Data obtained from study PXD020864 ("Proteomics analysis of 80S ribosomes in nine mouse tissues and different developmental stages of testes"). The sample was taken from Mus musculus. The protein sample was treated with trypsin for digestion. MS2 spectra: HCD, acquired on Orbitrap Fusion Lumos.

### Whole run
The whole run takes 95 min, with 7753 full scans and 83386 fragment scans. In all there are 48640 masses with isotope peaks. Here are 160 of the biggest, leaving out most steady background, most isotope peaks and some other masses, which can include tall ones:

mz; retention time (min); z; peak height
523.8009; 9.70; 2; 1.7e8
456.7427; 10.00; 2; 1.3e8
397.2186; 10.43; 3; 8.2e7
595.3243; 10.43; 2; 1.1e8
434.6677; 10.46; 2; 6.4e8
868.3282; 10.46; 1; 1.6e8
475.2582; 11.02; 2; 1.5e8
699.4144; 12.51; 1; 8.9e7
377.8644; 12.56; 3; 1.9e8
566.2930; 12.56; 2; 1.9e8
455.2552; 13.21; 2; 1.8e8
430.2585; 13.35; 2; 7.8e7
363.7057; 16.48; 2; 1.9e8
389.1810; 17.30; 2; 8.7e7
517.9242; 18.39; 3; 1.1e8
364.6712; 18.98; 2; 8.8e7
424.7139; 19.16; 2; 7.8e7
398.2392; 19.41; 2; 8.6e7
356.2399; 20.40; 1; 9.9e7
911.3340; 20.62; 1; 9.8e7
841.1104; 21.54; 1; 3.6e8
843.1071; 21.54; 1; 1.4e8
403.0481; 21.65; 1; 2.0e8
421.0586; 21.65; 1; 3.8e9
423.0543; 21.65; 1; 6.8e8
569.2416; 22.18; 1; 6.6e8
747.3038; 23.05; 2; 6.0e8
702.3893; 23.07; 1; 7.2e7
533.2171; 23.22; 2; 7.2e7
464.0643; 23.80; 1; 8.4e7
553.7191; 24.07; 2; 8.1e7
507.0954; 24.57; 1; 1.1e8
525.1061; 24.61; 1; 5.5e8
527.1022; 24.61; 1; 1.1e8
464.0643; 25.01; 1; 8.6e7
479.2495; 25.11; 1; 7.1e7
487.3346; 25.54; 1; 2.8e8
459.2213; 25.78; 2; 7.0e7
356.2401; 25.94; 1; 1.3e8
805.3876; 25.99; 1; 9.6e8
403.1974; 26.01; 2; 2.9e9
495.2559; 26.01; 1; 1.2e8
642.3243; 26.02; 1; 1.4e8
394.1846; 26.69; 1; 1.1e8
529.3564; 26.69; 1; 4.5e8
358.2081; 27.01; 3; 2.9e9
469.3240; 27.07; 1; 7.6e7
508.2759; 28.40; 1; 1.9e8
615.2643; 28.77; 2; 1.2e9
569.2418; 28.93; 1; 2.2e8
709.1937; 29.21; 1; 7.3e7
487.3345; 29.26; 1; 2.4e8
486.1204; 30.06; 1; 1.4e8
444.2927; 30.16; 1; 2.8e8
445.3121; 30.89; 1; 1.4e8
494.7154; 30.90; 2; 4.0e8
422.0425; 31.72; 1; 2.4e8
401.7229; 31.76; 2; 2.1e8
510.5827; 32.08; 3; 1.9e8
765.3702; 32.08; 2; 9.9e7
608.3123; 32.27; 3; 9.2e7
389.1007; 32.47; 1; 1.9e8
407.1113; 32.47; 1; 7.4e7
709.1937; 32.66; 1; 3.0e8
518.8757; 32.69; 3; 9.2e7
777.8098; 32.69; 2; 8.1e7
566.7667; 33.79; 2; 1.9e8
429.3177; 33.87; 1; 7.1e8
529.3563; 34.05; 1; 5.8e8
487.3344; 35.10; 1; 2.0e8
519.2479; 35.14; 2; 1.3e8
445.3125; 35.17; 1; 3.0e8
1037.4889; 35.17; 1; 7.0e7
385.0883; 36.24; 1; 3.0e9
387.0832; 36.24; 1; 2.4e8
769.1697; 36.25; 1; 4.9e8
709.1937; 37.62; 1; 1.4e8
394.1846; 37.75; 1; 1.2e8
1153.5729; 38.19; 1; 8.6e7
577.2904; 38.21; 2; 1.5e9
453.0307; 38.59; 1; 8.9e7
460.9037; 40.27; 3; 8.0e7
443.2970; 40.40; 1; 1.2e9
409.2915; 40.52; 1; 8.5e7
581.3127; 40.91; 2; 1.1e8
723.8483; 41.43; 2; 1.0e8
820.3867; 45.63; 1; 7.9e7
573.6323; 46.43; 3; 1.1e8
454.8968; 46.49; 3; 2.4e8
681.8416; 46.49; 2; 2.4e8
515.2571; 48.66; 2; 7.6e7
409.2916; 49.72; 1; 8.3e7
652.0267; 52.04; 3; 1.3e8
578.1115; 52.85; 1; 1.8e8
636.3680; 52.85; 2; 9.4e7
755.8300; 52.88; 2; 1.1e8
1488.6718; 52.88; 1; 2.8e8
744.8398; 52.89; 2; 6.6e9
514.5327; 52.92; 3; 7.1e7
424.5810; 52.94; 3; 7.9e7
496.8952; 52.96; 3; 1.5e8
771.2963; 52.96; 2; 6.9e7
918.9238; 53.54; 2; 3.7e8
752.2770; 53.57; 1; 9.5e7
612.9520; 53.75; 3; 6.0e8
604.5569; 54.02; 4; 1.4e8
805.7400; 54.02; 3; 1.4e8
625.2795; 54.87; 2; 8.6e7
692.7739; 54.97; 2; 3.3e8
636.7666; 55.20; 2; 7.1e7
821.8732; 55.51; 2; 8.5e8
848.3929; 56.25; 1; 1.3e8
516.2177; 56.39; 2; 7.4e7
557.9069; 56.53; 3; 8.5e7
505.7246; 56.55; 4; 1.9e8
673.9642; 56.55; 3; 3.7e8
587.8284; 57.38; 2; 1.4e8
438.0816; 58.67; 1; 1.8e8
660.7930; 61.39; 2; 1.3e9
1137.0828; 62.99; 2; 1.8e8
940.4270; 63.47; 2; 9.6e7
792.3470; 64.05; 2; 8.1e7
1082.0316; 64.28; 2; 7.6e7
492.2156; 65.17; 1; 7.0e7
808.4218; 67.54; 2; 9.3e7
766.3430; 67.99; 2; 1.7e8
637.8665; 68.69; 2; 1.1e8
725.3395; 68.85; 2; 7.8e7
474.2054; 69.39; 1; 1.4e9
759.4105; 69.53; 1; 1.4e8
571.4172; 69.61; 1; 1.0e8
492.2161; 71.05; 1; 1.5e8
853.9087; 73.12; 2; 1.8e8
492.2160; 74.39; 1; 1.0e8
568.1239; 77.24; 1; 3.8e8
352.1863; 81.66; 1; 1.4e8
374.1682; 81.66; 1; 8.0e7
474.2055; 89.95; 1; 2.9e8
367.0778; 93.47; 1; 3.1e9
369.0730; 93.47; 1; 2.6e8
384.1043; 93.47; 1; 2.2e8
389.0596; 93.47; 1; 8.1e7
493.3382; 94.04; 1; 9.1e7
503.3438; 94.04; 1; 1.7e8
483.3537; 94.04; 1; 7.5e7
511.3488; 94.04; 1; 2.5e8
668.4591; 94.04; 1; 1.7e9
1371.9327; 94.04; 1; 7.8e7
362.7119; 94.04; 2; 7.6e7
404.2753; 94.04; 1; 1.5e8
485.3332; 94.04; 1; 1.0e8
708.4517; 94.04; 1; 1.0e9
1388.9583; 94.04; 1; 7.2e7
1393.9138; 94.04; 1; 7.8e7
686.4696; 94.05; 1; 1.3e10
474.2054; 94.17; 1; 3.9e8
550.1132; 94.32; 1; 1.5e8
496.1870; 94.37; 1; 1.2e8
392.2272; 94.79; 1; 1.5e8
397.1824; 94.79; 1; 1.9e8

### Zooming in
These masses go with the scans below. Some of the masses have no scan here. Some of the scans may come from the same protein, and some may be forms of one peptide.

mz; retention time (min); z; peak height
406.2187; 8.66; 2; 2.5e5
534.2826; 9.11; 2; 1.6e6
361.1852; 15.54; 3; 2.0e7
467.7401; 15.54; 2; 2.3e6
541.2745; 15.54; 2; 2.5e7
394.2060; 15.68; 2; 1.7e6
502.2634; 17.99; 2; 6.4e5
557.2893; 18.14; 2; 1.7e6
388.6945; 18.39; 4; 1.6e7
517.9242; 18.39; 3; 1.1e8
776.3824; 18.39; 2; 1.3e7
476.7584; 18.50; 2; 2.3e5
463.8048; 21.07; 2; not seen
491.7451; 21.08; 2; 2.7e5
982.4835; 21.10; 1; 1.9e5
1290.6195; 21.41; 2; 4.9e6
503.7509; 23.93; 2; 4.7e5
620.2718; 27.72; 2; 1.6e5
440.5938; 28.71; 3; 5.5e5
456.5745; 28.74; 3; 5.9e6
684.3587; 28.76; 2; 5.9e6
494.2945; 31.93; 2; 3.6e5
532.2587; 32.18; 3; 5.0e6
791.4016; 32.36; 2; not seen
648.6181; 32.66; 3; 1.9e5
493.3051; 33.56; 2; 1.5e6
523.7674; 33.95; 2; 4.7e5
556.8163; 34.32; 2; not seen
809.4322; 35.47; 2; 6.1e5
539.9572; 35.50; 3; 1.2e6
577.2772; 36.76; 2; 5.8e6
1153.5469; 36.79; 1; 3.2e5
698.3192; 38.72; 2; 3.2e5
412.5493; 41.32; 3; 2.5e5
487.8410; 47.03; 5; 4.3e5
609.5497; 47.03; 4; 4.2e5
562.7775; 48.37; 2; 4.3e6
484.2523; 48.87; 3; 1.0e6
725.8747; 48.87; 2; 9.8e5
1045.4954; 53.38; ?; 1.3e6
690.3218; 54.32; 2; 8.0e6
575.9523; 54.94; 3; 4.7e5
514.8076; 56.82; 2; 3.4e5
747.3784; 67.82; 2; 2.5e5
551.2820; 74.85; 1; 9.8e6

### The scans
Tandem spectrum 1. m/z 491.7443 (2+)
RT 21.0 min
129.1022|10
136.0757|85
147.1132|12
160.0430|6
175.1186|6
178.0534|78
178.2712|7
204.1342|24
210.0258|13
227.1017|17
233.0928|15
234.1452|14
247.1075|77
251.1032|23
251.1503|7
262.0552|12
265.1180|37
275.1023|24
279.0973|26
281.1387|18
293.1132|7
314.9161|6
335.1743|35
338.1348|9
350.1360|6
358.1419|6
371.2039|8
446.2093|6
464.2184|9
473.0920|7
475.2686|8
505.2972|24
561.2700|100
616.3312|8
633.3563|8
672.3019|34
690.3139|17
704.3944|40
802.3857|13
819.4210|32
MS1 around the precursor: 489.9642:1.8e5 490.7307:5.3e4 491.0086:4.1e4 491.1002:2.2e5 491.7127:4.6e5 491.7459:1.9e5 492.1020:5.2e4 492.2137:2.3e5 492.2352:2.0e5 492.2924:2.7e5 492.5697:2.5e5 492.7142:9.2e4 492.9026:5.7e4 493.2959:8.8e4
Possible sequences:
1. YDAQGTLSK (confident, 99%)
Peaks accounted for: 147.1132 (y1) | 234.1452 (y2) | 505.2972 (y5) | 633.3563 (y6) | 704.3944 (y7) | 819.4210 (y8) | 279.0973 (b2) | 350.1360 (b3) | 129.1022 (y1-H2O) | 616.3312 (y6-NH3) | 251.1032 (a2) | 136.0757 (imm(Y))

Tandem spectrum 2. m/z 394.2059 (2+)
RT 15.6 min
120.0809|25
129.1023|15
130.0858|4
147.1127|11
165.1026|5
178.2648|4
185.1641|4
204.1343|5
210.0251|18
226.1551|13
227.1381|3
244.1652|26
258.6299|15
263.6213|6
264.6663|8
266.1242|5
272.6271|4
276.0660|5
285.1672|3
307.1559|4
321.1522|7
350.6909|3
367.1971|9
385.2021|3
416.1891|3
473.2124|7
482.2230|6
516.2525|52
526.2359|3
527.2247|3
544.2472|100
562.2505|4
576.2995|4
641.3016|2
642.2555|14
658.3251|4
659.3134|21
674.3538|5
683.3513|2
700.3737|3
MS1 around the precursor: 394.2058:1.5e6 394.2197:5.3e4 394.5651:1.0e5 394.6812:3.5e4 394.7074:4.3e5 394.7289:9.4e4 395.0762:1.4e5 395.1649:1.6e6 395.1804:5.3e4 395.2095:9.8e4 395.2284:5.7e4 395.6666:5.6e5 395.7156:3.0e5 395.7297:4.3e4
Possible sequences:
1. SGDRGAPK (confident, 99%)
Peaks accounted for: 147.1127 (y1) | 244.1652 (y2) | 264.6663 (y5 2+) | 700.3737 (y7) | 350.6909 (y7 2+) | 416.1891 (b4) | 473.2124 (b5) | 544.2472 (b6) | 272.6271 (b6 2+) | 641.3016 (b7) | 321.1522 (b7 2+) | 129.1023 (y1-H2O) | 130.0858 (y1-NH3) | 226.1551 (y2-H2O) | 227.1381 (y2-NH3) | 683.3513 (y7-NH3) | 526.2359 (b6-H2O) | 527.2247 (b6-NH3) | 263.6213 (b6-H2O 2+) | 516.2525 (a6) | 385.2021 (precursor-H2O 2+) | 285.1672 (RGA internal)

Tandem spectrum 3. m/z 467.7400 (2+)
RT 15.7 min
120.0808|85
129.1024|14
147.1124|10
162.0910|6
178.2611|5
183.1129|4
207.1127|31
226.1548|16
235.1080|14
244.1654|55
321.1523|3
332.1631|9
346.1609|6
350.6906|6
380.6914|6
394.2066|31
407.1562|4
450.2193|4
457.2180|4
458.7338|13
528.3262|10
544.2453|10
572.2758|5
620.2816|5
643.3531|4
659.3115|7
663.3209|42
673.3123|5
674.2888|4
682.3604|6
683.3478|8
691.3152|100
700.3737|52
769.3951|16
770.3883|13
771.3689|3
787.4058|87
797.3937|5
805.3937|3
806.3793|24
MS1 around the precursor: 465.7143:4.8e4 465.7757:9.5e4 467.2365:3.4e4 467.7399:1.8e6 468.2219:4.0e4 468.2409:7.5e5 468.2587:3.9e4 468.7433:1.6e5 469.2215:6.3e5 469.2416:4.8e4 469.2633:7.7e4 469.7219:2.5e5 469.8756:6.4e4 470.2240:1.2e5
Against scan 2, the neutral mass is about 147.07 Da heavier. Shared peaks include that scan's y1, y2, y7 and y7 2+. Shifted by that mass, divided by the ion's charge: scan 2's b5 to 620.2816 (b6 here), b6 to 691.3152 (b7 here), b6 2+ to 346.1609 (b7 2+ here).
Possible sequences:
1. FSGDRGAPK (confident, 99%)
Peaks accounted for: 147.1124 (y1) | 244.1654 (y2) | 528.3262 (y5) | 643.3531 (y6) | 700.3737 (y7) | 350.6906 (y7 2+) | 787.4058 (y8) | 394.2066 (y8 2+) | 235.1080 (b2) | 407.1562 (b4) | 620.2816 (b6) | 691.3152 (b7) | 346.1609 (b7 2+) | 129.1024 (y1-H2O) | 226.1548 (y2-H2O) | 682.3604 (y7-H2O) | 683.3478 (y7-NH3) | 769.3951 (y8-H2O) | 674.2888 (b7-NH3) | 207.1127 (a2) | 663.3209 (a7) | 458.7338 (precursor-H2O 2+) | 120.0808 (imm(F))

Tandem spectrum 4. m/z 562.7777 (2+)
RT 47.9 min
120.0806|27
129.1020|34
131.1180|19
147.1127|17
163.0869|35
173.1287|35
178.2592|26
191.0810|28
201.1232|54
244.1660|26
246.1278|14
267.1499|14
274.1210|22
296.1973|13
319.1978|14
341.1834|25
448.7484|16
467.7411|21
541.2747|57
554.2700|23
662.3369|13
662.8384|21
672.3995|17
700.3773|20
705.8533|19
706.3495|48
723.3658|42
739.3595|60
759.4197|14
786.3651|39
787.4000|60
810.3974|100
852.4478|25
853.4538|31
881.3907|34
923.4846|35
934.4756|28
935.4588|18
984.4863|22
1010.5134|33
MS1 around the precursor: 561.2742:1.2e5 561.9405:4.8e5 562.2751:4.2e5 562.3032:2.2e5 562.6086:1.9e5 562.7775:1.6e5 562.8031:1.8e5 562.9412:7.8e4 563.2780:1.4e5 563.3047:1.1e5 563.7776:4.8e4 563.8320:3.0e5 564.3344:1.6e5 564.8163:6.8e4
Against scan 3, this peptide measures about 190.08 Da heavier. Shared peaks include that scan's y1, y2, y7 and y8. Moved by the same mass: scan 3's b7 to 881.3907 (b8 here).
Possible sequences:
1. (carb)-FFSGDRGAPK (probable, 90%)
Peaks accounted for: 147.1127 (y1) | 244.1660 (y2) | 700.3773 (y7) | 787.4000 (y8) | 934.4756 (y9) | 467.7411 (y9 2+) | 191.0810 (b1) | 881.3907 (b8) | 129.1020 (y1-H2O) | 163.0869 (a1) | 554.2700 (precursor-NH3 2+) | 120.0806 (imm(F))

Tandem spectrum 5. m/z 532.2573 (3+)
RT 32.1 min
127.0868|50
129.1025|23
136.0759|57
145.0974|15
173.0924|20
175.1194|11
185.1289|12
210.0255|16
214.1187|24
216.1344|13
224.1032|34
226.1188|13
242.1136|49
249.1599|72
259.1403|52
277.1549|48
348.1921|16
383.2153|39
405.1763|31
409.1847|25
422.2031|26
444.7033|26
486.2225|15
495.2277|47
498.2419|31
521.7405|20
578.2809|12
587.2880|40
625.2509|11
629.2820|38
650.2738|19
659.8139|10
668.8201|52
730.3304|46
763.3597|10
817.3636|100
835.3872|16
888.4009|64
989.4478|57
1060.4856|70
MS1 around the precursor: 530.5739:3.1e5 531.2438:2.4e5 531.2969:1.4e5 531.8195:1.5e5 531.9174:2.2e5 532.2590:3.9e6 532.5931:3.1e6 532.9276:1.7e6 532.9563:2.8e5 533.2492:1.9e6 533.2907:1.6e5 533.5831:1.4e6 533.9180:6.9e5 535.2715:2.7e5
Possible sequences:
1. SK(carb)YLATASTMDHAR (likely, 65%)
2. (carb)-SKYLATASTMDHAR (unlikely, 25%)
Peaks accounted for (first sequence): 175.1194 (y1) | 383.2153 (y3) | 498.2419 (y4) | 629.2820 (y5) | 730.3304 (y6) | 817.3636 (y7) | 409.1847 (y7 2+) | 888.4009 (y8) | 444.7033 (y8 2+) | 989.4478 (y9) | 495.2277 (y9 2+) | 1060.4856 (y10) | 587.2880 (y11 2+) | 668.8201 (y12 2+) | 259.1403 (b2) | 422.2031 (b3) | 486.2225 (y9-H2O 2+) | 521.7405 (y10-H2O 2+) | 578.2809 (y11-H2O 2+) | 659.8139 (y12-H2O 2+) | 242.1136 (b2-NH3) | 405.1763 (b3-NH3) | 145.0974 (AT-CO internal) | 173.0924 (AT internal) | 185.1289 (LA internal) | 249.1599 (YL-CO internal) | 277.1549 (YL internal) | 348.1921 (YLA internal) | 136.0759 (imm(Y))

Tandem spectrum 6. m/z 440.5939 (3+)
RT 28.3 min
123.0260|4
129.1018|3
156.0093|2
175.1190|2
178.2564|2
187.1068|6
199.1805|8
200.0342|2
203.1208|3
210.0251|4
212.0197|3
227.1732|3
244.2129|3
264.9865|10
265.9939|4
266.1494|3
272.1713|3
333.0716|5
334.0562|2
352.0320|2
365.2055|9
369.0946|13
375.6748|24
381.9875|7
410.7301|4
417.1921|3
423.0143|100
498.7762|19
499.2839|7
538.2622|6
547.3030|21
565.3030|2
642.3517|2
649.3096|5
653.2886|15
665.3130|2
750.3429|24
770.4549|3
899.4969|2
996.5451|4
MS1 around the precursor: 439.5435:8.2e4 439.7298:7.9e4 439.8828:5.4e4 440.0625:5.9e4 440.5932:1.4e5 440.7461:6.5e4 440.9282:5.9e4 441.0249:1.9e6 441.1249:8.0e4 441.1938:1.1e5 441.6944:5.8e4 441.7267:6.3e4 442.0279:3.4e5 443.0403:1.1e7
Possible sequences:
1. ILPPEKEGALPR (confident, 99%)
Peaks accounted for: 175.1190 (y1) | 272.1713 (y2) | 642.3517 (y6) | 770.4549 (y7) | 899.4969 (y8) | 996.5451 (y9) | 498.7762 (y9 2+) | 547.3030 (y10 2+) | 365.2055 (y10 3+) | 227.1732 (b2) | 199.1805 (a2)

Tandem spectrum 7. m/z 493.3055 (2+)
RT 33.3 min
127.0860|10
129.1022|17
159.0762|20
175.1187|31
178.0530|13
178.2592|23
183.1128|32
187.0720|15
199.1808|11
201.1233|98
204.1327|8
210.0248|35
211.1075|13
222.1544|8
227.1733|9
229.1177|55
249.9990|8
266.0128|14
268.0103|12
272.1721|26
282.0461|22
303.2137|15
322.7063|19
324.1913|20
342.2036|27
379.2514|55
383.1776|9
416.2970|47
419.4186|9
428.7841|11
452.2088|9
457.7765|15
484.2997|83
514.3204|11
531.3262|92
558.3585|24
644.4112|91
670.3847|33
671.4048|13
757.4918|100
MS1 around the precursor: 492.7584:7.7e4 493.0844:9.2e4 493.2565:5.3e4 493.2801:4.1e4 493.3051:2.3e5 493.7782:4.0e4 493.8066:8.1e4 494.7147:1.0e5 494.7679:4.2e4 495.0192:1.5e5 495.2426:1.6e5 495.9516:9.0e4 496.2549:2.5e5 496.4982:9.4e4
Possible sequences:
1. EVLLDIKR (confident, 99%)
Peaks accounted for: 175.1187 (y1) | 303.2137 (y2) | 416.2970 (y3) | 531.3262 (y4) | 644.4112 (y5) | 322.7063 (y5 2+) | 757.4918 (y6) | 379.2514 (y6 2+) | 428.7841 (y7 2+) | 229.1177 (b2) | 342.2036 (b3) | 211.1075 (b2-H2O) | 324.1913 (b3-H2O) | 201.1233 (a2) | 484.2997 (precursor-H2O 2+) | 199.1808 (LL-CO internal) | 227.1733 (LL internal)

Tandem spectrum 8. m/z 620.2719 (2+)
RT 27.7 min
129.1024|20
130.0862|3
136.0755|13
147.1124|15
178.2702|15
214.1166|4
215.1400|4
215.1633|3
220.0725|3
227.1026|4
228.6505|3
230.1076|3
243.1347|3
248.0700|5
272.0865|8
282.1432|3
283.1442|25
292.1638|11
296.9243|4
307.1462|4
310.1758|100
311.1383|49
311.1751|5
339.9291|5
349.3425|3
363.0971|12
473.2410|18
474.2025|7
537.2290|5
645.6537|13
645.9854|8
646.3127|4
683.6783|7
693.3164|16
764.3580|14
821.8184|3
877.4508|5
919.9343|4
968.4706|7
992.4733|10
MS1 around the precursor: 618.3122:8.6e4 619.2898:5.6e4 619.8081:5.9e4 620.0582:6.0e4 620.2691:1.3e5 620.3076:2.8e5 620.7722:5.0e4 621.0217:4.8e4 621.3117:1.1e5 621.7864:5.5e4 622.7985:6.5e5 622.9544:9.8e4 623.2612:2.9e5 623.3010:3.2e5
Possible sequences:
1. SC(cam)DLAGVETC(cam)K (confident, 99%)
Peaks accounted for: 147.1124 (y1) | 307.1462 (y2) | 537.2290 (y4) | 693.3164 (y6) | 764.3580 (y7) | 877.4508 (y8) | 992.4733 (y9) | 248.0700 (b2) | 363.0971 (b3) | 129.1024 (y1-H2O) | 130.0862 (y1-NH3) | 220.0725 (a2)

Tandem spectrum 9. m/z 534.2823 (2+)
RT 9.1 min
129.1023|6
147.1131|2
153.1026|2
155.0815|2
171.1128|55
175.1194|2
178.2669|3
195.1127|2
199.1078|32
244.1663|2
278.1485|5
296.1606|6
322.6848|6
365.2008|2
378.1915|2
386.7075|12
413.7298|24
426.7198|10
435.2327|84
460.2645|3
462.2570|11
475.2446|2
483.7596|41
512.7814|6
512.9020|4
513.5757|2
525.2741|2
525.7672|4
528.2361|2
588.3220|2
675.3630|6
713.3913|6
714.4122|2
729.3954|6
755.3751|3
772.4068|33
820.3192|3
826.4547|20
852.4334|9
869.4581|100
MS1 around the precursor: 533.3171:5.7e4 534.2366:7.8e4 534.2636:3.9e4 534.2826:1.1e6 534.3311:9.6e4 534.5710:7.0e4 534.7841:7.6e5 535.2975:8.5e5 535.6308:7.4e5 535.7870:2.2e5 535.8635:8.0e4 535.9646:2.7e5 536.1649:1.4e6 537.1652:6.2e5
Possible sequences:
1. TPPPSQGK(carb)GR (likely, 80%)
Peaks accounted for: 175.1194 (y1) | 460.2645 (y4) | 588.3220 (y5) | 772.4068 (y7) | 386.7075 (y7 2+) | 869.4581 (y8) | 435.2327 (y8 2+) | 483.7596 (y9 2+) | 199.1078 (b2) | 296.1606 (b3) | 755.3751 (y7-NH3) | 378.1915 (y7-NH3 2+) | 852.4334 (y8-NH3) | 426.7198 (y8-NH3 2+) | 475.2446 (y9-NH3 2+) | 278.1485 (b3-H2O) | 171.1128 (a2) | 525.2741 (precursor-H2O 2+) | 525.7672 (precursor-NH3 2+) | 195.1127 (PP internal)

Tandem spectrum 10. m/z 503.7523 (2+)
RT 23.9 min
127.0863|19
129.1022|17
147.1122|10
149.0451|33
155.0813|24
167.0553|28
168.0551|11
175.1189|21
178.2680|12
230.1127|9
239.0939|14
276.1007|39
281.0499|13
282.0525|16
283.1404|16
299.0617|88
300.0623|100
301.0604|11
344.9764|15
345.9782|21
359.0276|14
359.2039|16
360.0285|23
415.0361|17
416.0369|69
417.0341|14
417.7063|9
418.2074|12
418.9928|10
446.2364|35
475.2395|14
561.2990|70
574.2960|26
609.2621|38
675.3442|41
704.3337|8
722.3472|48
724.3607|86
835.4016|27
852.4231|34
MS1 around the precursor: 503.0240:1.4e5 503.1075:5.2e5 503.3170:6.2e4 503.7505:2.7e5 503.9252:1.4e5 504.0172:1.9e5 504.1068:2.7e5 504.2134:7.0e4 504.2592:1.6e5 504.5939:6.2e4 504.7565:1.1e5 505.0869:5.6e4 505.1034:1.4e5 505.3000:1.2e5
Possible sequences:
1. GPQYGSLER (confident, 99%)
Peaks accounted for: 175.1189 (y1) | 561.2990 (y5) | 724.3607 (y6) | 852.4231 (y7) | 475.2395 (y8 2+) | 155.0813 (b2) | 283.1404 (b3) | 835.4016 (y7-NH3) | 417.7063 (y7-H2O 2+) | 127.0863 (a2)
Further peaks fit a co-eluting peptide: VDHGAEIITQSPSR (3+, m/z 503.93): 359.2039 (y3) | 446.2364 (y4) | 574.2960 (y5) | 609.2621 (b6) | 675.3442 (y6) | 722.3472 (b7)

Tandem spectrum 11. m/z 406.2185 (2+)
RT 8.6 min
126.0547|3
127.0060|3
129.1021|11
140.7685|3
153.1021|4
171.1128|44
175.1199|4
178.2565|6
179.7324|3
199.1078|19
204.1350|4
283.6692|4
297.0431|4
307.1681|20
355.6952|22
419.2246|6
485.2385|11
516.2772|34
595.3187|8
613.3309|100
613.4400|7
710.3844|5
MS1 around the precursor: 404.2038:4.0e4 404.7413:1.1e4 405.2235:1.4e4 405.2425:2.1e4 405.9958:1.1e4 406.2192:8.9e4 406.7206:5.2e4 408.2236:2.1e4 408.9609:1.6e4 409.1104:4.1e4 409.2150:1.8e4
Possible sequences:
1. TPPPSQGK (confident, 99%)
Peaks accounted for: 204.1350 (y2) | 419.2246 (y4) | 516.2772 (y5) | 613.3309 (y6) | 307.1681 (y6 2+) | 710.3844 (y7) | 355.6952 (y7 2+) | 199.1078 (b2) | 129.1021 (y1-H2O) | 595.3187 (y6-H2O) | 171.1128 (a2)

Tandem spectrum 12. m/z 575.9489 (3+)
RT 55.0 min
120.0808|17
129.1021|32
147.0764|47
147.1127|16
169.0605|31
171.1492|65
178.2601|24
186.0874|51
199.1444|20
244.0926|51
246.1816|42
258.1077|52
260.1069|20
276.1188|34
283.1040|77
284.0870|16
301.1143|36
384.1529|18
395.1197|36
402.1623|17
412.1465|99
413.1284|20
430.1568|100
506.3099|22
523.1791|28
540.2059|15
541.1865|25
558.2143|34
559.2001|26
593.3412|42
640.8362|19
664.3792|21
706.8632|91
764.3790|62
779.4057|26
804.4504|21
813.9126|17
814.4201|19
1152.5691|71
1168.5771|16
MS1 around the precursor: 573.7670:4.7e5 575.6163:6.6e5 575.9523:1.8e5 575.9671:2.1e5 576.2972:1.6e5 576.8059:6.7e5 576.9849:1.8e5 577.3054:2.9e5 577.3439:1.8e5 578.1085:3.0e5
Possible sequences:
1. GQMEKPFEDASFALR (confident, 98%)
Peaks accounted for: 506.3099 (y4) | 593.3412 (y5) | 664.3792 (y6) | 779.4057 (y7) | 1152.5691 (y10) | 640.8362 (y11 2+) | 186.0874 (b2) | 169.0605 (b2-NH3) | 120.0808 (imm(F))

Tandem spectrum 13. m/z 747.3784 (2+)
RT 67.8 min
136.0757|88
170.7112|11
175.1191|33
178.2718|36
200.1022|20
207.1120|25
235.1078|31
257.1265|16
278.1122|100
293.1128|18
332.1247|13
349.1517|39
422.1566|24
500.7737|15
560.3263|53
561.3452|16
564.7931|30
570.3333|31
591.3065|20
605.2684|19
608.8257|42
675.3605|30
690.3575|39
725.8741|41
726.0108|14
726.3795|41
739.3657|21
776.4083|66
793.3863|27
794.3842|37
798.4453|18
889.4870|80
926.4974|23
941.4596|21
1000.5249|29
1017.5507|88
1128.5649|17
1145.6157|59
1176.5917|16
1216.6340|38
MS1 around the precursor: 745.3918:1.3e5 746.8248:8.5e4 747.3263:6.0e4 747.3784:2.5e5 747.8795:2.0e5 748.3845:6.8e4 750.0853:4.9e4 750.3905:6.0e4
Possible sequences:
1. (carb)-AYAQQLTDWAKR (probable, 85%)
Peaks accounted for: 175.1191 (y1) | 560.3263 (y4) | 675.3605 (y5) | 776.4083 (y6) | 889.4870 (y7) | 1017.5507 (y8) | 1145.6157 (y9) | 1216.6340 (y10) | 608.8257 (y10 2+) | 690.3575 (y11 2+) | 278.1122 (b2) | 349.1517 (b3) | 605.2684 (b5) | 1000.5249 (y8-NH3) | 500.7737 (y8-NH3 2+) | 1128.5649 (y9-NH3) | 564.7931 (y9-NH3 2+) | 200.1022 (AQ internal) | 207.1120 (YA-CO internal) | 235.1078 (YA internal) | 257.1265 (QQ internal) | 136.0757 (imm(Y))

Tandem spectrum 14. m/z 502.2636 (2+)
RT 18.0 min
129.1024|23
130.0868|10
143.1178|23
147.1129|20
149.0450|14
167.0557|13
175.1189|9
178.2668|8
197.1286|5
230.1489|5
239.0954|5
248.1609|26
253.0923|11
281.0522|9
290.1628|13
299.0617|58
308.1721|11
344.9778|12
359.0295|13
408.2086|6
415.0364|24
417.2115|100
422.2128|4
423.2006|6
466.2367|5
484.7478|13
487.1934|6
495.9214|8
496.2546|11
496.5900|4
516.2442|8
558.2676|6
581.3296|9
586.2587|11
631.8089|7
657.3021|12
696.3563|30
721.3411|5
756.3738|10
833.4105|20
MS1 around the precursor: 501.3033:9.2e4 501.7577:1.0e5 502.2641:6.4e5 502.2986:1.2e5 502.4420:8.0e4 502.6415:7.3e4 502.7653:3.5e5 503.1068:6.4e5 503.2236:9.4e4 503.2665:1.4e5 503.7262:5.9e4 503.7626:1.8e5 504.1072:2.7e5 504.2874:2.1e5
Possible sequences:
1. GIHDSFVTK (confident, 99%)
Peaks accounted for: 147.1129 (y1) | 248.1609 (y2) | 581.3296 (y5) | 696.3563 (y6) | 833.4105 (y7) | 417.2115 (y7 2+) | 308.1721 (b3) | 423.2006 (b4) | 657.3021 (b6) | 756.3738 (b7) | 129.1024 (y1-H2O) | 130.0868 (y1-NH3) | 230.1489 (y2-H2O) | 408.2086 (y7-H2O 2+) | 290.1628 (b3-H2O) | 143.1178 (a2) | 253.0923 (HD internal) | 487.1934 (HDSF internal)

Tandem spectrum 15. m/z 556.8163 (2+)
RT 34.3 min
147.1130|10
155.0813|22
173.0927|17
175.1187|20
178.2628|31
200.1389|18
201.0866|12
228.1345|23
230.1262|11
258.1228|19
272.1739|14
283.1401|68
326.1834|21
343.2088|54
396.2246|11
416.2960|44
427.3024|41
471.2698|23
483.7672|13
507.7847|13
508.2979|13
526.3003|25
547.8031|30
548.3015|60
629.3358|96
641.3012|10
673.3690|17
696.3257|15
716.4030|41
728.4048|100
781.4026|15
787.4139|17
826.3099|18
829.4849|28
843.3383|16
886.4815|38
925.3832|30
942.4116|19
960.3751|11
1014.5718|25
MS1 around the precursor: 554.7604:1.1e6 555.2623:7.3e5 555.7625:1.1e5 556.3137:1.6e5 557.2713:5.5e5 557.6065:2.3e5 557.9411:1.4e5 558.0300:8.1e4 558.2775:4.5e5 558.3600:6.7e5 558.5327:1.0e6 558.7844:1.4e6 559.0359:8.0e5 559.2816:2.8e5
Possible sequences:
1. KAQGVSGGRPR (unlikely, 30%)
Peaks accounted for: 175.1187 (y1) | 272.1739 (y2) | 629.3358 (y6) | 728.4048 (y7) | 200.1389 (b2) | 483.7672 (y10-H2O 2+) | 547.8031 (precursor-H2O 2+) | 548.3015 (precursor-NH3 2+)

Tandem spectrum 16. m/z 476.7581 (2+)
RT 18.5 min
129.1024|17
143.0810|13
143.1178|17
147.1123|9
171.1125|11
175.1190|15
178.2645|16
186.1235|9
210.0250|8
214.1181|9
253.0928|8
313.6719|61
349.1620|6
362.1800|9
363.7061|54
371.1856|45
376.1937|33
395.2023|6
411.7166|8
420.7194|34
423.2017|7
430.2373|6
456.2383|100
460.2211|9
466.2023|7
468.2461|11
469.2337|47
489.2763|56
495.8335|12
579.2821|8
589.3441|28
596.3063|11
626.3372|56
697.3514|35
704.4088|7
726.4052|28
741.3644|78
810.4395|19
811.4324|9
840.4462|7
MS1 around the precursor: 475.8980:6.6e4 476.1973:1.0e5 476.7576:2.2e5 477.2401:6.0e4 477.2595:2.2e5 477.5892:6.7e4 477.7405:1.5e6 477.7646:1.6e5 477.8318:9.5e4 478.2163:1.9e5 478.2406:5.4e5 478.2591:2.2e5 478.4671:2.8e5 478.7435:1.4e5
Possible sequences:
1. AALTQYSAK (probable, 90%)
Peaks accounted for: 147.1123 (y1) | 468.2461 (y4) | 596.3063 (y5) | 697.3514 (y6) | 810.4395 (y7) | 143.0810 (b2) | 129.1024 (y1-H2O) | 579.2821 (y5-NH3)

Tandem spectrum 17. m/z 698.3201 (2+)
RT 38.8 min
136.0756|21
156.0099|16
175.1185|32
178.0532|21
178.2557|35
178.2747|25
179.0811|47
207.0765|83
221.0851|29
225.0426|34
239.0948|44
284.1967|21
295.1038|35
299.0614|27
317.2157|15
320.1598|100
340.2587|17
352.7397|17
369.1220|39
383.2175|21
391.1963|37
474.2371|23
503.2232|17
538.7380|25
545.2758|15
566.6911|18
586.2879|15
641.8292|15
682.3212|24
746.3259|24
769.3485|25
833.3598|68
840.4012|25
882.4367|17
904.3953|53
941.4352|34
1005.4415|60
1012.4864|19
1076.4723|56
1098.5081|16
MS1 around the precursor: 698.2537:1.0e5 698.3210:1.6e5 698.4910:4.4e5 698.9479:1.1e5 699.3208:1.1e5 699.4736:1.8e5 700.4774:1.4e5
Possible sequences:
1. (carb)-YLATASTM(ox)DHAR (probable, 90%)
Peaks accounted for: 175.1185 (y1) | 383.2175 (y3) | 746.3259 (y6) | 833.3598 (y7) | 904.3953 (y8) | 1005.4415 (y9) | 503.2232 (y9 2+) | 1076.4723 (y10) | 538.7380 (y10 2+) | 207.0765 (b1) | 320.1598 (b2) | 391.1963 (b3) | 682.3212 (y6-CH4SO) | 1012.4864 (y10-CH4SO) | 586.2879 (y11-H2O 2+) | 474.2371 (b4-H2O) | 545.2758 (b5-H2O) | 179.0811 (a1) | 136.0756 (imm(Y))

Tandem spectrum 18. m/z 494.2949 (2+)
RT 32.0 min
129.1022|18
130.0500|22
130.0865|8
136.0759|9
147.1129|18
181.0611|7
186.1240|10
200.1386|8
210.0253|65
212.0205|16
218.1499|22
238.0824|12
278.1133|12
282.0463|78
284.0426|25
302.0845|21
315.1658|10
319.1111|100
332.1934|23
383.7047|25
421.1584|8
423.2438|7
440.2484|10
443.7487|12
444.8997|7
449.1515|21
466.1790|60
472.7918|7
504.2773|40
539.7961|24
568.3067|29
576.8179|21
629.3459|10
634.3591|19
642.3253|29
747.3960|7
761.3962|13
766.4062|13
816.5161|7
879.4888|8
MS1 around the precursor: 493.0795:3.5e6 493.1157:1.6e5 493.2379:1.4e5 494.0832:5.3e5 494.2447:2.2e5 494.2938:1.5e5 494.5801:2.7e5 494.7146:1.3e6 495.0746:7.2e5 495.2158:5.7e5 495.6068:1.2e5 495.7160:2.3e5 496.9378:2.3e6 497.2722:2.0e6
Possible sequences:
1. (carb)-GASEIVLKK (unlikely, 30%)
Peaks accounted for: 147.1129 (y1) | 816.5161 (y7) | 129.1022 (y1-H2O) | 130.0865 (y1-NH3)

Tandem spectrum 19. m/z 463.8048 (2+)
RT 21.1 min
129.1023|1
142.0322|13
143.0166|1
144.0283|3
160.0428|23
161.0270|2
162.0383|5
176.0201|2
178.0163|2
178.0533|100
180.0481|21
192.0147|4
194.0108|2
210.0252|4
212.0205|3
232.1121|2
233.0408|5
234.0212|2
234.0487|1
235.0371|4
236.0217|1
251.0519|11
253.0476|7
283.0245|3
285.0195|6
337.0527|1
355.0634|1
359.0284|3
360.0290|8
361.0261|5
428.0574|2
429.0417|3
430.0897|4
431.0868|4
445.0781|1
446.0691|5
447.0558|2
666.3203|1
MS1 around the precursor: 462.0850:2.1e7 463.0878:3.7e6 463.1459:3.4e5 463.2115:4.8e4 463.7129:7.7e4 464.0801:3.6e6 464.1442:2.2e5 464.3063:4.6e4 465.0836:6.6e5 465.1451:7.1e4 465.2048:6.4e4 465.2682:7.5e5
Possible sequences:
1. IKAAVPSIK (possible, 55%)
Peaks accounted for: 129.1023 (y1-H2O)

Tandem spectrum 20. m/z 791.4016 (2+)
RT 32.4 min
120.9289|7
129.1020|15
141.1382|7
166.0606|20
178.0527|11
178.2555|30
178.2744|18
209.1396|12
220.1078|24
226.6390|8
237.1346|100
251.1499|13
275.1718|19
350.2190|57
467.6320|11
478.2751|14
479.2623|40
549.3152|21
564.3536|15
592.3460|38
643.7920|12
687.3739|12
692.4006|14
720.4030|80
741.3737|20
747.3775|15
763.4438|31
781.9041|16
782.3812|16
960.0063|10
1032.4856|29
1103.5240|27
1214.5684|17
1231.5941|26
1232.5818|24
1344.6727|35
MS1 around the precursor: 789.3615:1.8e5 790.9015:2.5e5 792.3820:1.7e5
Possible sequences:
1. VHLC(cam)QRSPGSQGVR isolated at M+1 (possible, 60%)
Peaks accounted for: 1231.5941 (y11) | 1344.6727 (y12) | 741.3737 (y13 2+) | 237.1346 (b2) | 350.2190 (b3) | 1214.5684 (y11-NH3) | 209.1396 (a2) | 781.9041 (precursor-H2O 2+)

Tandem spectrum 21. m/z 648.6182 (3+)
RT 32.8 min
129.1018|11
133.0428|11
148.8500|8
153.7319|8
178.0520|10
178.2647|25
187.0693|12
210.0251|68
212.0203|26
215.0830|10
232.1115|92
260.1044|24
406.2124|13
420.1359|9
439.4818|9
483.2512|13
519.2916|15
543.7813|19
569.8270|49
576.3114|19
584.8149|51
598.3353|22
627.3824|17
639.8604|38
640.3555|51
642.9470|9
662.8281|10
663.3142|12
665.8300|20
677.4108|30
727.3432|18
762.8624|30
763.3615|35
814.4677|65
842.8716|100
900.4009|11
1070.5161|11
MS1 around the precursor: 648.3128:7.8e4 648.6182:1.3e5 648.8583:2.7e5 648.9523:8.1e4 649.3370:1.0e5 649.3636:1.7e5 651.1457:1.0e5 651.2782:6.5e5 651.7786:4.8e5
Possible sequences:
1. C(cam)VC(cam)AEGYRQEDGIC(cam)VK (probable, 90%)
Peaks accounted for: 406.2124 (y3) | 519.2916 (y4) | 576.3114 (y5) | 662.8281 (y11 2+) | 727.3432 (y12 2+) | 762.8624 (y13 2+) | 842.8716 (y14 2+) | 260.1044 (b2) | 420.1359 (b3) | 129.1018 (y1-H2O) | 543.7813 (y9-H2O 2+) | 133.0428 (a1) | 232.1115 (a2) | 642.9470 (precursor-NH3 3+) | 763.3615 (y13 2+ 13C)

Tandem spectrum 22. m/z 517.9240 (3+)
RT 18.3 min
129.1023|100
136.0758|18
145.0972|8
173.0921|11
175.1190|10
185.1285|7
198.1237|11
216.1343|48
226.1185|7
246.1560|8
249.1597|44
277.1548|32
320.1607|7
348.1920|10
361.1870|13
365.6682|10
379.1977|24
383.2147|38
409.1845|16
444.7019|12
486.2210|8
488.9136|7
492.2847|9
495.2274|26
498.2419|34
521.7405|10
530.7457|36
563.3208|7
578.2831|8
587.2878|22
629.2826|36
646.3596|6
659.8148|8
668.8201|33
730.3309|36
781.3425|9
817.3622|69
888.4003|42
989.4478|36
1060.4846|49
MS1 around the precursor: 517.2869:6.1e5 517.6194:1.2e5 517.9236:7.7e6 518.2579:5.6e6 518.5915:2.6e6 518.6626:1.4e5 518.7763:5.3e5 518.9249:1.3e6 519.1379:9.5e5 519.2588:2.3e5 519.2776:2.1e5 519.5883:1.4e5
Possible sequences:
1. SKYLATASTMDHAR (confident, 99%)
Peaks accounted for: 175.1190 (y1) | 246.1560 (y2) | 383.2147 (y3) | 498.2419 (y4) | 629.2826 (y5) | 730.3309 (y6) | 365.6682 (y6 2+) | 817.3622 (y7) | 409.1845 (y7 2+) | 888.4003 (y8) | 444.7019 (y8 2+) | 989.4478 (y9) | 495.2274 (y9 2+) | 1060.4846 (y10) | 530.7457 (y10 2+) | 587.2878 (y11 2+) | 668.8201 (y12 2+) | 488.9136 (y13 3+) | 216.1343 (b2) | 379.1977 (b3) | 492.2847 (b4) | 563.3208 (b5) | 486.2210 (y9-H2O 2+) | 521.7405 (y10-H2O 2+) | 578.2831 (y11-H2O 2+) | 659.8148 (y12-H2O 2+) | 198.1237 (b2-H2O) | 361.1870 (b3-H2O) | 646.3596 (b6-H2O) | 145.0972 (AT-CO internal) | 173.0921 (AT internal) | 185.1285 (LA internal) | 249.1597 (YL-CO internal) | 277.1548 (YL internal) | 348.1920 (YLA internal) | 136.0758 (imm(Y))

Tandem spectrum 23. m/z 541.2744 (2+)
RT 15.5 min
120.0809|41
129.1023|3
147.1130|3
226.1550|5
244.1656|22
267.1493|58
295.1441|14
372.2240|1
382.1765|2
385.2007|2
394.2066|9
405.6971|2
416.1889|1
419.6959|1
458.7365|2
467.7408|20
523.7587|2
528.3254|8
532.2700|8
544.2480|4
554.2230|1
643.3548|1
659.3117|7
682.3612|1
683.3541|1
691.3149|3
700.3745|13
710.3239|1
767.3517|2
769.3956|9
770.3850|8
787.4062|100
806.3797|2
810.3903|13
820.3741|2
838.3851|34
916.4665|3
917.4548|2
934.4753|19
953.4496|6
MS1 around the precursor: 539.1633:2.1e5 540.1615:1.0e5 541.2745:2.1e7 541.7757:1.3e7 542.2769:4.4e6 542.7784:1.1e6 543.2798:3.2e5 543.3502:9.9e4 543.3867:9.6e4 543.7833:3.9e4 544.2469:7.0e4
Against scan 4, this peptide measures about 43.01 Da lighter. The peaks in common include scan 4's y1, y2, y7, y8, y9 and y9 2+. Moved by the same mass: that scan's b8 to 838.3851.
Possible sequences:
1. FFSGDRGAPK (confident, 99%)
Peaks accounted for: 147.1130 (y1) | 244.1656 (y2) | 372.2240 (y4) | 528.3254 (y5) | 643.3548 (y6) | 700.3745 (y7) | 787.4062 (y8) | 394.2066 (y8 2+) | 934.4753 (y9) | 467.7408 (y9 2+) | 295.1441 (b2) | 382.1765 (b3) | 554.2230 (b5) | 710.3239 (b6) | 767.3517 (b7) | 838.3851 (b8) | 419.6959 (b8 2+) | 129.1023 (y1-H2O) | 226.1550 (y2-H2O) | 682.3612 (y7-H2O) | 683.3541 (y7-NH3) | 769.3956 (y8-H2O) | 770.3850 (y8-NH3) | 385.2007 (y8-H2O 2+) | 916.4665 (y9-H2O) | 917.4548 (y9-NH3) | 458.7365 (y9-H2O 2+) | 820.3741 (b8-H2O) | 267.1493 (a2) | 810.3903 (a8) | 532.2700 (precursor-H2O 2+) | 416.1889 (SGDR internal) | 120.0809 (imm(F))

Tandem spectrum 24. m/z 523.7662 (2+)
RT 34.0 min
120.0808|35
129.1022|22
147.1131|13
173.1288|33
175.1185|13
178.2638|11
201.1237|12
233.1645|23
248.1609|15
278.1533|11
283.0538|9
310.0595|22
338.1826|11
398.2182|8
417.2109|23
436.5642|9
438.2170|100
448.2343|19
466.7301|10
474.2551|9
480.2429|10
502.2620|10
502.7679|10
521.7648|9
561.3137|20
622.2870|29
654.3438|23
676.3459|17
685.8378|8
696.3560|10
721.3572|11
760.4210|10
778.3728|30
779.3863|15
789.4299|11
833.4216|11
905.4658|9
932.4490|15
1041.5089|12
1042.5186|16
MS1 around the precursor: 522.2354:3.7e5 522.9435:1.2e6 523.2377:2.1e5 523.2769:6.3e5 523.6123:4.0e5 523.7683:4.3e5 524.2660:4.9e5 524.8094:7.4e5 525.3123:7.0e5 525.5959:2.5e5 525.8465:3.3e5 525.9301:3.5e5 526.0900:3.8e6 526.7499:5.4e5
Compared with scan 14, this peptide measures about 43.01 Da heavier. The peaks in common include that scan's y1, y2, y6, y7 and y7 2+.
Possible sequences:
1. (carb)-GIHDSFVTK (likely, 70%)
Peaks accounted for: 147.1131 (y1) | 248.1609 (y2) | 696.3560 (y6) | 833.4216 (y7) | 417.2109 (y7 2+) | 129.1022 (y1-H2O) | 120.0808 (imm(F))

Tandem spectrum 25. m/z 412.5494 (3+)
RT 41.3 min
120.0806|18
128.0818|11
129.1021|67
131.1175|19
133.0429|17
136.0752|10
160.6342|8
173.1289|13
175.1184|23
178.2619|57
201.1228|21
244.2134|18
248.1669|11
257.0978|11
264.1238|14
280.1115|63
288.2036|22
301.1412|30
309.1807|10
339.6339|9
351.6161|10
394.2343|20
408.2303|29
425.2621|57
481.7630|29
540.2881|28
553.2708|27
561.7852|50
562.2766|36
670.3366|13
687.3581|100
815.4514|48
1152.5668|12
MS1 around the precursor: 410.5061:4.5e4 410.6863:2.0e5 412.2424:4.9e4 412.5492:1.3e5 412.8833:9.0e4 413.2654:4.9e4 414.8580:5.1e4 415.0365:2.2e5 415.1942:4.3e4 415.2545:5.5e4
Possible sequences:
1. IC(cam)FKFDHLR (confident, 99%)
Peaks accounted for: 175.1184 (y1) | 288.2036 (y2) | 425.2621 (y3) | 540.2881 (y4) | 687.3581 (y5) | 815.4514 (y6) | 408.2303 (y6 2+) | 481.7630 (y7 2+) | 561.7852 (y8 2+) | 670.3366 (y5-NH3) | 553.2708 (y8-NH3 2+) | 120.0806 (imm(F)) | 133.0429 (imm(C(cam)))

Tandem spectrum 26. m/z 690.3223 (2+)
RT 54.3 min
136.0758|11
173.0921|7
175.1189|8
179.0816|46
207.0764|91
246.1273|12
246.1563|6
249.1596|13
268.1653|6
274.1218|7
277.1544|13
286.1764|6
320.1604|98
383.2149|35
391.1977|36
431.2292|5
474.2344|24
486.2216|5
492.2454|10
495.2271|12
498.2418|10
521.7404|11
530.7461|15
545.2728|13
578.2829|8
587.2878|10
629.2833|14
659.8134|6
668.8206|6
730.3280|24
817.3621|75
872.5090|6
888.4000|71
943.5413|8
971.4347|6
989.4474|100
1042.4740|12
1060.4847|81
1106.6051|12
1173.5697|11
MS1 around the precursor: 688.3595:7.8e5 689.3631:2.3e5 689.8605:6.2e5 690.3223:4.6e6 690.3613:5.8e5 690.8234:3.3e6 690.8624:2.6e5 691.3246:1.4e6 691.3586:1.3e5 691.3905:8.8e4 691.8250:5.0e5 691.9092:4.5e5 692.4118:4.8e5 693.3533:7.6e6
Against scan 17, this peptide measures about 16.00 Da lighter. Recurring here: that scan's b1, b2, b3, y1 and y3. Shifted by that mass, divided by the ion's charge: scan 17's y6 to 730.3280, y7 to 817.3621, y8 to 888.4000, y9 to 989.4474, y9 2+ to 495.2271.
Possible sequences:
1. (carb)-YLATASTMDHAR (probable, 90%)
Peaks accounted for: 175.1189 (y1) | 246.1563 (y2) | 383.2149 (y3) | 498.2418 (y4) | 629.2833 (y5) | 730.3280 (y6) | 817.3621 (y7) | 888.4000 (y8) | 989.4474 (y9) | 495.2271 (y9 2+) | 1060.4847 (y10) | 530.7461 (y10 2+) | 1173.5697 (y11) | 587.2878 (y11 2+) | 207.0764 (b1) | 320.1604 (b2) | 391.1977 (b3) | 492.2454 (b4) | 971.4347 (y9-H2O) | 486.2216 (y9-H2O 2+) | 1042.4740 (y10-H2O) | 521.7404 (y10-H2O 2+) | 578.2829 (y11-H2O 2+) | 474.2344 (b4-H2O) | 545.2728 (b5-H2O) | 179.0816 (a1) | 173.0921 (AT internal) | 268.1653 (LAT-H2O internal) | 286.1764 (LAT internal) | 136.0758 (imm(Y))

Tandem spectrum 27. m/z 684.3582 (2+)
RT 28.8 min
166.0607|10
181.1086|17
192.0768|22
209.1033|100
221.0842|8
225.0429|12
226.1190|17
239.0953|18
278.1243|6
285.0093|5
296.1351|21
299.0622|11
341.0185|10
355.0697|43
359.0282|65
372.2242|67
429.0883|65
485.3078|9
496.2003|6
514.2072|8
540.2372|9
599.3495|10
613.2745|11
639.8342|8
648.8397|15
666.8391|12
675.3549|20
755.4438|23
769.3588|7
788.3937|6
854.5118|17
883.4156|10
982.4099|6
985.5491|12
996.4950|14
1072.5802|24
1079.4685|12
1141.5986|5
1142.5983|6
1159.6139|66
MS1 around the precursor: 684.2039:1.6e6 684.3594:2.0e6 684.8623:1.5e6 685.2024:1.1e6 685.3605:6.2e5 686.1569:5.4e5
Possible sequences:
1. AHSSMVGVNLPQK (confident, 99%)
Peaks accounted for: 372.2242 (y3) | 485.3078 (y4) | 599.3495 (y5) | 755.4438 (y7) | 854.5118 (y8) | 985.5491 (y9) | 1072.5802 (y10) | 1159.6139 (y11) | 648.8397 (y12 2+) | 209.1033 (b2) | 296.1351 (b3) | 514.2072 (b5) | 613.2745 (b6) | 769.3588 (b8) | 883.4156 (b9) | 996.4950 (b10) | 1141.5986 (y11-H2O) | 639.8342 (y12-H2O 2+) | 278.1243 (b3-H2O) | 496.2003 (b5-H2O) | 181.1086 (a2) | 675.3549 (precursor-H2O 2+) | 226.1190 (PQ internal) | 1142.5983 (y11-H2O 13C)

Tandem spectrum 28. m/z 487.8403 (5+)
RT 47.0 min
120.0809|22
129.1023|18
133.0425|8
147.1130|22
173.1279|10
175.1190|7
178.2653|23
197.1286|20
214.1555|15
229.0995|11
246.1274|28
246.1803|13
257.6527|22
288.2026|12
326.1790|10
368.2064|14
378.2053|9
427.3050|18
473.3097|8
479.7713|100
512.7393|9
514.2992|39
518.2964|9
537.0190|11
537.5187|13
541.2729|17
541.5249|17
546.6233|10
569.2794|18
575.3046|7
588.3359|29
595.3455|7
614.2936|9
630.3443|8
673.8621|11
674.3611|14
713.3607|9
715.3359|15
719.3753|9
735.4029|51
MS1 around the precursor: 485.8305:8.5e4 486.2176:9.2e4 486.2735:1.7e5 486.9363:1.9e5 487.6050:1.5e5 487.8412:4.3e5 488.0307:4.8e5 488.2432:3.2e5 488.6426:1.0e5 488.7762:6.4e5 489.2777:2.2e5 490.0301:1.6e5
Possible sequences:
1. C(cam)IC(cam)NHLSLATKLDEEHPELR (probable, 90%)
Peaks accounted for: 175.1190 (y1) | 288.2026 (y2) | 514.2992 (y4) | 257.6527 (y4 2+) | 326.1790 (y5 2+) | 512.7393 (y8 2+) | 569.2794 (y9 2+) | 719.3753 (y12 2+) | 546.6233 (y14 3+) | 133.0425 (a1) | 246.1274 (a2)

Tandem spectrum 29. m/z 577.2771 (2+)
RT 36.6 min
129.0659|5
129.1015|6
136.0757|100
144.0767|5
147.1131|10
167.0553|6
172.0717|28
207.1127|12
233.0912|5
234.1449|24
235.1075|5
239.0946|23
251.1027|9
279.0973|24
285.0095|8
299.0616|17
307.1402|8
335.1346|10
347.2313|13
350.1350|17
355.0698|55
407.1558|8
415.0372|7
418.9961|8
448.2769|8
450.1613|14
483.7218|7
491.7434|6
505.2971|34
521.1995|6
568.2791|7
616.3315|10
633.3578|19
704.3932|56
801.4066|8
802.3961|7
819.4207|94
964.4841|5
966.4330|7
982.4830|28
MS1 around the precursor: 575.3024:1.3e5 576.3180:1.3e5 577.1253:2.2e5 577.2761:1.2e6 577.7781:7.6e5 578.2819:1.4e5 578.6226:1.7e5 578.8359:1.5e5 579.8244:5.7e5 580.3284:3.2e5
Compared with scan 1, the neutral mass is about 171.07 Da heavier. The peaks in common include scan 1's y1, y2, y5, y6, y7 and y8. Shifted by that mass: that scan's b2 to 450.1613 (b4 here), b3 to 521.1995 (b5 here).
Possible sequences:
1. (carb)-GAYDAQGTLSK (probable, 90%)
Peaks accounted for: 147.1131 (y1) | 234.1449 (y2) | 347.2313 (y3) | 448.2769 (y4) | 505.2971 (y5) | 633.3578 (y6) | 704.3932 (y7) | 819.4207 (y8) | 982.4830 (y9) | 491.7434 (y9 2+) | 172.0717 (b2) | 335.1346 (b3) | 450.1613 (b4) | 521.1995 (b5) | 129.1015 (y1-H2O) | 616.3315 (y6-NH3) | 801.4066 (y8-H2O) | 802.3961 (y8-NH3) | 144.0767 (a2) | 307.1402 (a3) | 207.1127 (AY-CO internal) | 235.1075 (AY internal) | 251.1027 (YD-CO internal) | 279.0973 (YD internal) | 350.1350 (AYD internal) | 136.0757 (imm(Y))

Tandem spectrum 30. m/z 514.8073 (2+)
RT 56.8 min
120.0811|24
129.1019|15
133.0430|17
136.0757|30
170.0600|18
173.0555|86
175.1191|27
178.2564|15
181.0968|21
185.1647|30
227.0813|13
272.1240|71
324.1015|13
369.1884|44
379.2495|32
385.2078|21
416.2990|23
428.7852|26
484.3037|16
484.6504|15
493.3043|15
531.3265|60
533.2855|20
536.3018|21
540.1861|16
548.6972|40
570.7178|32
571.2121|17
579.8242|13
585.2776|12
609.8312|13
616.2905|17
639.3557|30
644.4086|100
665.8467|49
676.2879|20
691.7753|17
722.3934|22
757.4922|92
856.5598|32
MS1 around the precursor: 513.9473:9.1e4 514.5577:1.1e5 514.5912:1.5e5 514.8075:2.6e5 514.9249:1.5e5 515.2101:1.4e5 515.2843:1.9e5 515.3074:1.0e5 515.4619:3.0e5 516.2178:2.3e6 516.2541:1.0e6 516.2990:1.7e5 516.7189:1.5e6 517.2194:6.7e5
Relative to scan 7, the neutral mass is about 43.00 Da heavier. Recurring here: scan 7's y1, y3, y4, y5, y6, y6 2+ and y7 2+. Moved by the same mass: scan 7's b2 to 272.1240, b3 to 385.2078.
Possible sequences:
1. (carb)-EVLLDIKR (probable, 90%)
Peaks accounted for: 175.1191 (y1) | 416.2990 (y3) | 531.3265 (y4) | 644.4086 (y5) | 757.4922 (y6) | 379.2495 (y6 2+) | 856.5598 (y7) | 428.7852 (y7 2+) | 173.0555 (b1) | 272.1240 (b2) | 385.2078 (b3)

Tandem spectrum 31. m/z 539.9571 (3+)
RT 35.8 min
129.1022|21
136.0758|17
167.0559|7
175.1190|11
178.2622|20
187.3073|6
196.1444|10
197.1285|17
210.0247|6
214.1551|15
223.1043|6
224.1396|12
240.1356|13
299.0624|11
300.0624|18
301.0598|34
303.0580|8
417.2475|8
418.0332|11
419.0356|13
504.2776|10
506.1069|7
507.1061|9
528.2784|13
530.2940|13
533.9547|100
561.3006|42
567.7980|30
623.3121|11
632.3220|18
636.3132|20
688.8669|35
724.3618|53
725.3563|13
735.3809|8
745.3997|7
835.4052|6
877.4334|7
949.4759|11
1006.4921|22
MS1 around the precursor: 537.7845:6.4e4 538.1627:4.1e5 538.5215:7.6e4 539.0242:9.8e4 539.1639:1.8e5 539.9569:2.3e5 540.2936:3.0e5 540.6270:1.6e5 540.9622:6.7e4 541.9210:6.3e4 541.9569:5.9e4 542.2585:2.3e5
Against scan 10, this peptide measures about 611.36 Da heavier. The peaks in common include that scan's y1, y5 and y6.
Possible sequences:
1. QLIEKGPQYGSLER (confident, 99%)
Peaks accounted for: 175.1190 (y1) | 417.2475 (y3) | 504.2776 (y4) | 561.3006 (y5) | 724.3618 (y6) | 949.4759 (y8) | 1006.4921 (y9) | 567.7980 (y10 2+) | 632.3220 (y11 2+) | 688.8669 (y12 2+) | 745.3997 (y13 2+) | 835.4052 (y7-NH3) | 623.3121 (y11-H2O 2+) | 224.1396 (b2-H2O) | 214.1551 (a2) | 533.9547 (precursor-H2O 3+) | 136.0758 (imm(Y))

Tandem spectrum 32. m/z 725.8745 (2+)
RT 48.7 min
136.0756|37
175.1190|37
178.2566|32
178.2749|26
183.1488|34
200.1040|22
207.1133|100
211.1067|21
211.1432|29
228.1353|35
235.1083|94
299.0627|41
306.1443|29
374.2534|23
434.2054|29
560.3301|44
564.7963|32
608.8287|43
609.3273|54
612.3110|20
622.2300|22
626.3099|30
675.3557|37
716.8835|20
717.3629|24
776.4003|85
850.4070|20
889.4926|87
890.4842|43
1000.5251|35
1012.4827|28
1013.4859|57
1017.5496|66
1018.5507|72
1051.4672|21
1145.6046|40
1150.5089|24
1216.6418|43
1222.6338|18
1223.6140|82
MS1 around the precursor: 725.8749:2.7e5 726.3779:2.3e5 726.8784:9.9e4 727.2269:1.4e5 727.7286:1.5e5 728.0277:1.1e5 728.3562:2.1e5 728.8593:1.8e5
Against scan 13, this peptide measures about 43.01 Da lighter. The peaks in common include that scan's y1, y4, y7, y8, y9, y10 and y10 2+. Moved by the same mass: that scan's b2 to 235.1083, b3 to 306.1443.
Possible sequences:
1. AYAQQLTDWAKR (confident, 99%)
Peaks accounted for: 175.1190 (y1) | 374.2534 (y3) | 560.3301 (y4) | 889.4926 (y7) | 1017.5496 (y8) | 1145.6046 (y9) | 1216.6418 (y10) | 608.8287 (y10 2+) | 235.1083 (b2) | 306.1443 (b3) | 434.2054 (b4) | 675.3557 (b6) | 776.4003 (b7) | 1000.5251 (y8-NH3) | 564.7963 (y9-NH3 2+) | 207.1133 (a2) | 716.8835 (precursor-H2O 2+) | 717.3629 (precursor-NH3 2+) | 200.1040 (AQ internal) | 136.0756 (imm(Y)) | 609.3273 (y10 2+ 13C) | 1018.5507 (y8 13C)

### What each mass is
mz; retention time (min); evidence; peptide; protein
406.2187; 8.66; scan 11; TPPPSQGK; Mbp (or a close relative)
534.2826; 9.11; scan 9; TPPPSQGK(carb)GR (uncertain); Mbp, if the peptide is right
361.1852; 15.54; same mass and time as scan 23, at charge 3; FFSGDRGAPK; Mbp (or a close relative)
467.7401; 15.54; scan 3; FSGDRGAPK; Mbp (or a close relative)
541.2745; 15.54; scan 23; FFSGDRGAPK; Mbp (or a close relative)
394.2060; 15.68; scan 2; SGDRGAPK; Mbp (or a close relative)
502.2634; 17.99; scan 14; GIHDSFVTK; Aldh5a1
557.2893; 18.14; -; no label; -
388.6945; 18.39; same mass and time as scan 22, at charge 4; SKYLATASTMDHAR; Mbp (or a close relative)
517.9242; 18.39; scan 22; SKYLATASTMDHAR; Mbp (or a close relative)
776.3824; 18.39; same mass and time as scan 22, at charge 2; SKYLATASTMDHAR; Mbp (or a close relative)
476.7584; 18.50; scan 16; AALTQYSAK; Srcin1
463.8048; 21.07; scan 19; IKAAVPSIK (uncertain); Pgk1, if the peptide is right
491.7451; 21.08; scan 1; YDAQGTLSK; Mbp (or a close relative)
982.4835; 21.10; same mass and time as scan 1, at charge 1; YDAQGTLSK; Mbp (or a close relative)
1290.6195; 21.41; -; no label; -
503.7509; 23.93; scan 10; GPQYGSLER; Pacsin1
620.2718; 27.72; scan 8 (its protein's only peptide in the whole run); SC(cam)DLAGVETC(cam)K; Lcmt1 (rests on one peptide)
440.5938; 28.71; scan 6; ILPPEKEGALPR; Atp2b2
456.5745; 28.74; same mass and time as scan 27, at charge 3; AHSSMVGVNLPQK; Pgk1
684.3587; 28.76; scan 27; AHSSMVGVNLPQK; Pgk1
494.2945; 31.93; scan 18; (carb)-GASEIVLKK (only a guess); Atp2b2, if the peptide is right
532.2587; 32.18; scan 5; SK(carb)YLATASTMDHAR (site uncertain); Mbp (or a close relative)
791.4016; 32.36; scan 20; VHLC(cam)QRSPGSQGVR isolated at M+1 (uncertain); Ndufa2, if the peptide is right
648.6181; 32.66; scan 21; C(cam)VC(cam)AEGYRQEDGIC(cam)VK; Creld1
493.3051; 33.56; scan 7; EVLLDIKR; Pacsin1
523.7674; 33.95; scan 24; (carb)-GIHDSFVTK (uncertain); Aldh5a1, if the peptide is right
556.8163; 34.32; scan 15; KAQGVSGGRPR (only a guess); CEFIP, if the peptide is right
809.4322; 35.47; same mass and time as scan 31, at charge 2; QLIEKGPQYGSLER; Pacsin1
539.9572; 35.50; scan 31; QLIEKGPQYGSLER; Pacsin1
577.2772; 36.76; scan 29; (carb)-GAYDAQGTLSK; Mbp (or a close relative)
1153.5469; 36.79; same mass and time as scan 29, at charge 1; (carb)-GAYDAQGTLSK; Mbp (or a close relative)
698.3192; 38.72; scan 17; (carb)-YLATASTM(ox)DHAR; Mbp (or a close relative)
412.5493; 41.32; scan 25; IC(cam)FKFDHLR; Capza2
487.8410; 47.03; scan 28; C(cam)IC(cam)NHLSLATKLDEEHPELR; Scrn1
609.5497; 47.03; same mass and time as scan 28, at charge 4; C(cam)IC(cam)NHLSLATKLDEEHPELR; Scrn1
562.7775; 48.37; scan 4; (carb)-FFSGDRGAPK; Mbp (or a close relative)
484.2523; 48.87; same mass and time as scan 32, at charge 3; AYAQQLTDWAKR; Pacsin1
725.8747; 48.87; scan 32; AYAQQLTDWAKR; Pacsin1
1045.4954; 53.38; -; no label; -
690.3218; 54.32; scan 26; (carb)-YLATASTMDHAR; Mbp (or a close relative)
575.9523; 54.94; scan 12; GQMEKPFEDASFALR; Pin1 (or a close relative)
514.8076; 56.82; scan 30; (carb)-EVLLDIKR; Pacsin1
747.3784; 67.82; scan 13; (carb)-AYAQQLTDWAKR; Pacsin1
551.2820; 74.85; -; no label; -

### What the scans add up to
- Scans 1, 2, 3, 4, 5, 11, 17, 22, 23, 26 and 29: 8 peptides of Isoform 4 of Myelin basic protein (Mbp, P04370-4). These scans cover residues 11-24, 43-52, 122-129 and 167-177 of its 195 residues. Each could also come from a close relative. Scan 9 may belong here too.
- Scans 7, 10, 13, 30, 31 and 32: 4 peptides of Protein kinase C and casein kinase substrate in neurons protein 1 (Pacsin1, Q61644). These scans cover residues 52-63, 66-79 and 244-251 of its 441 residues.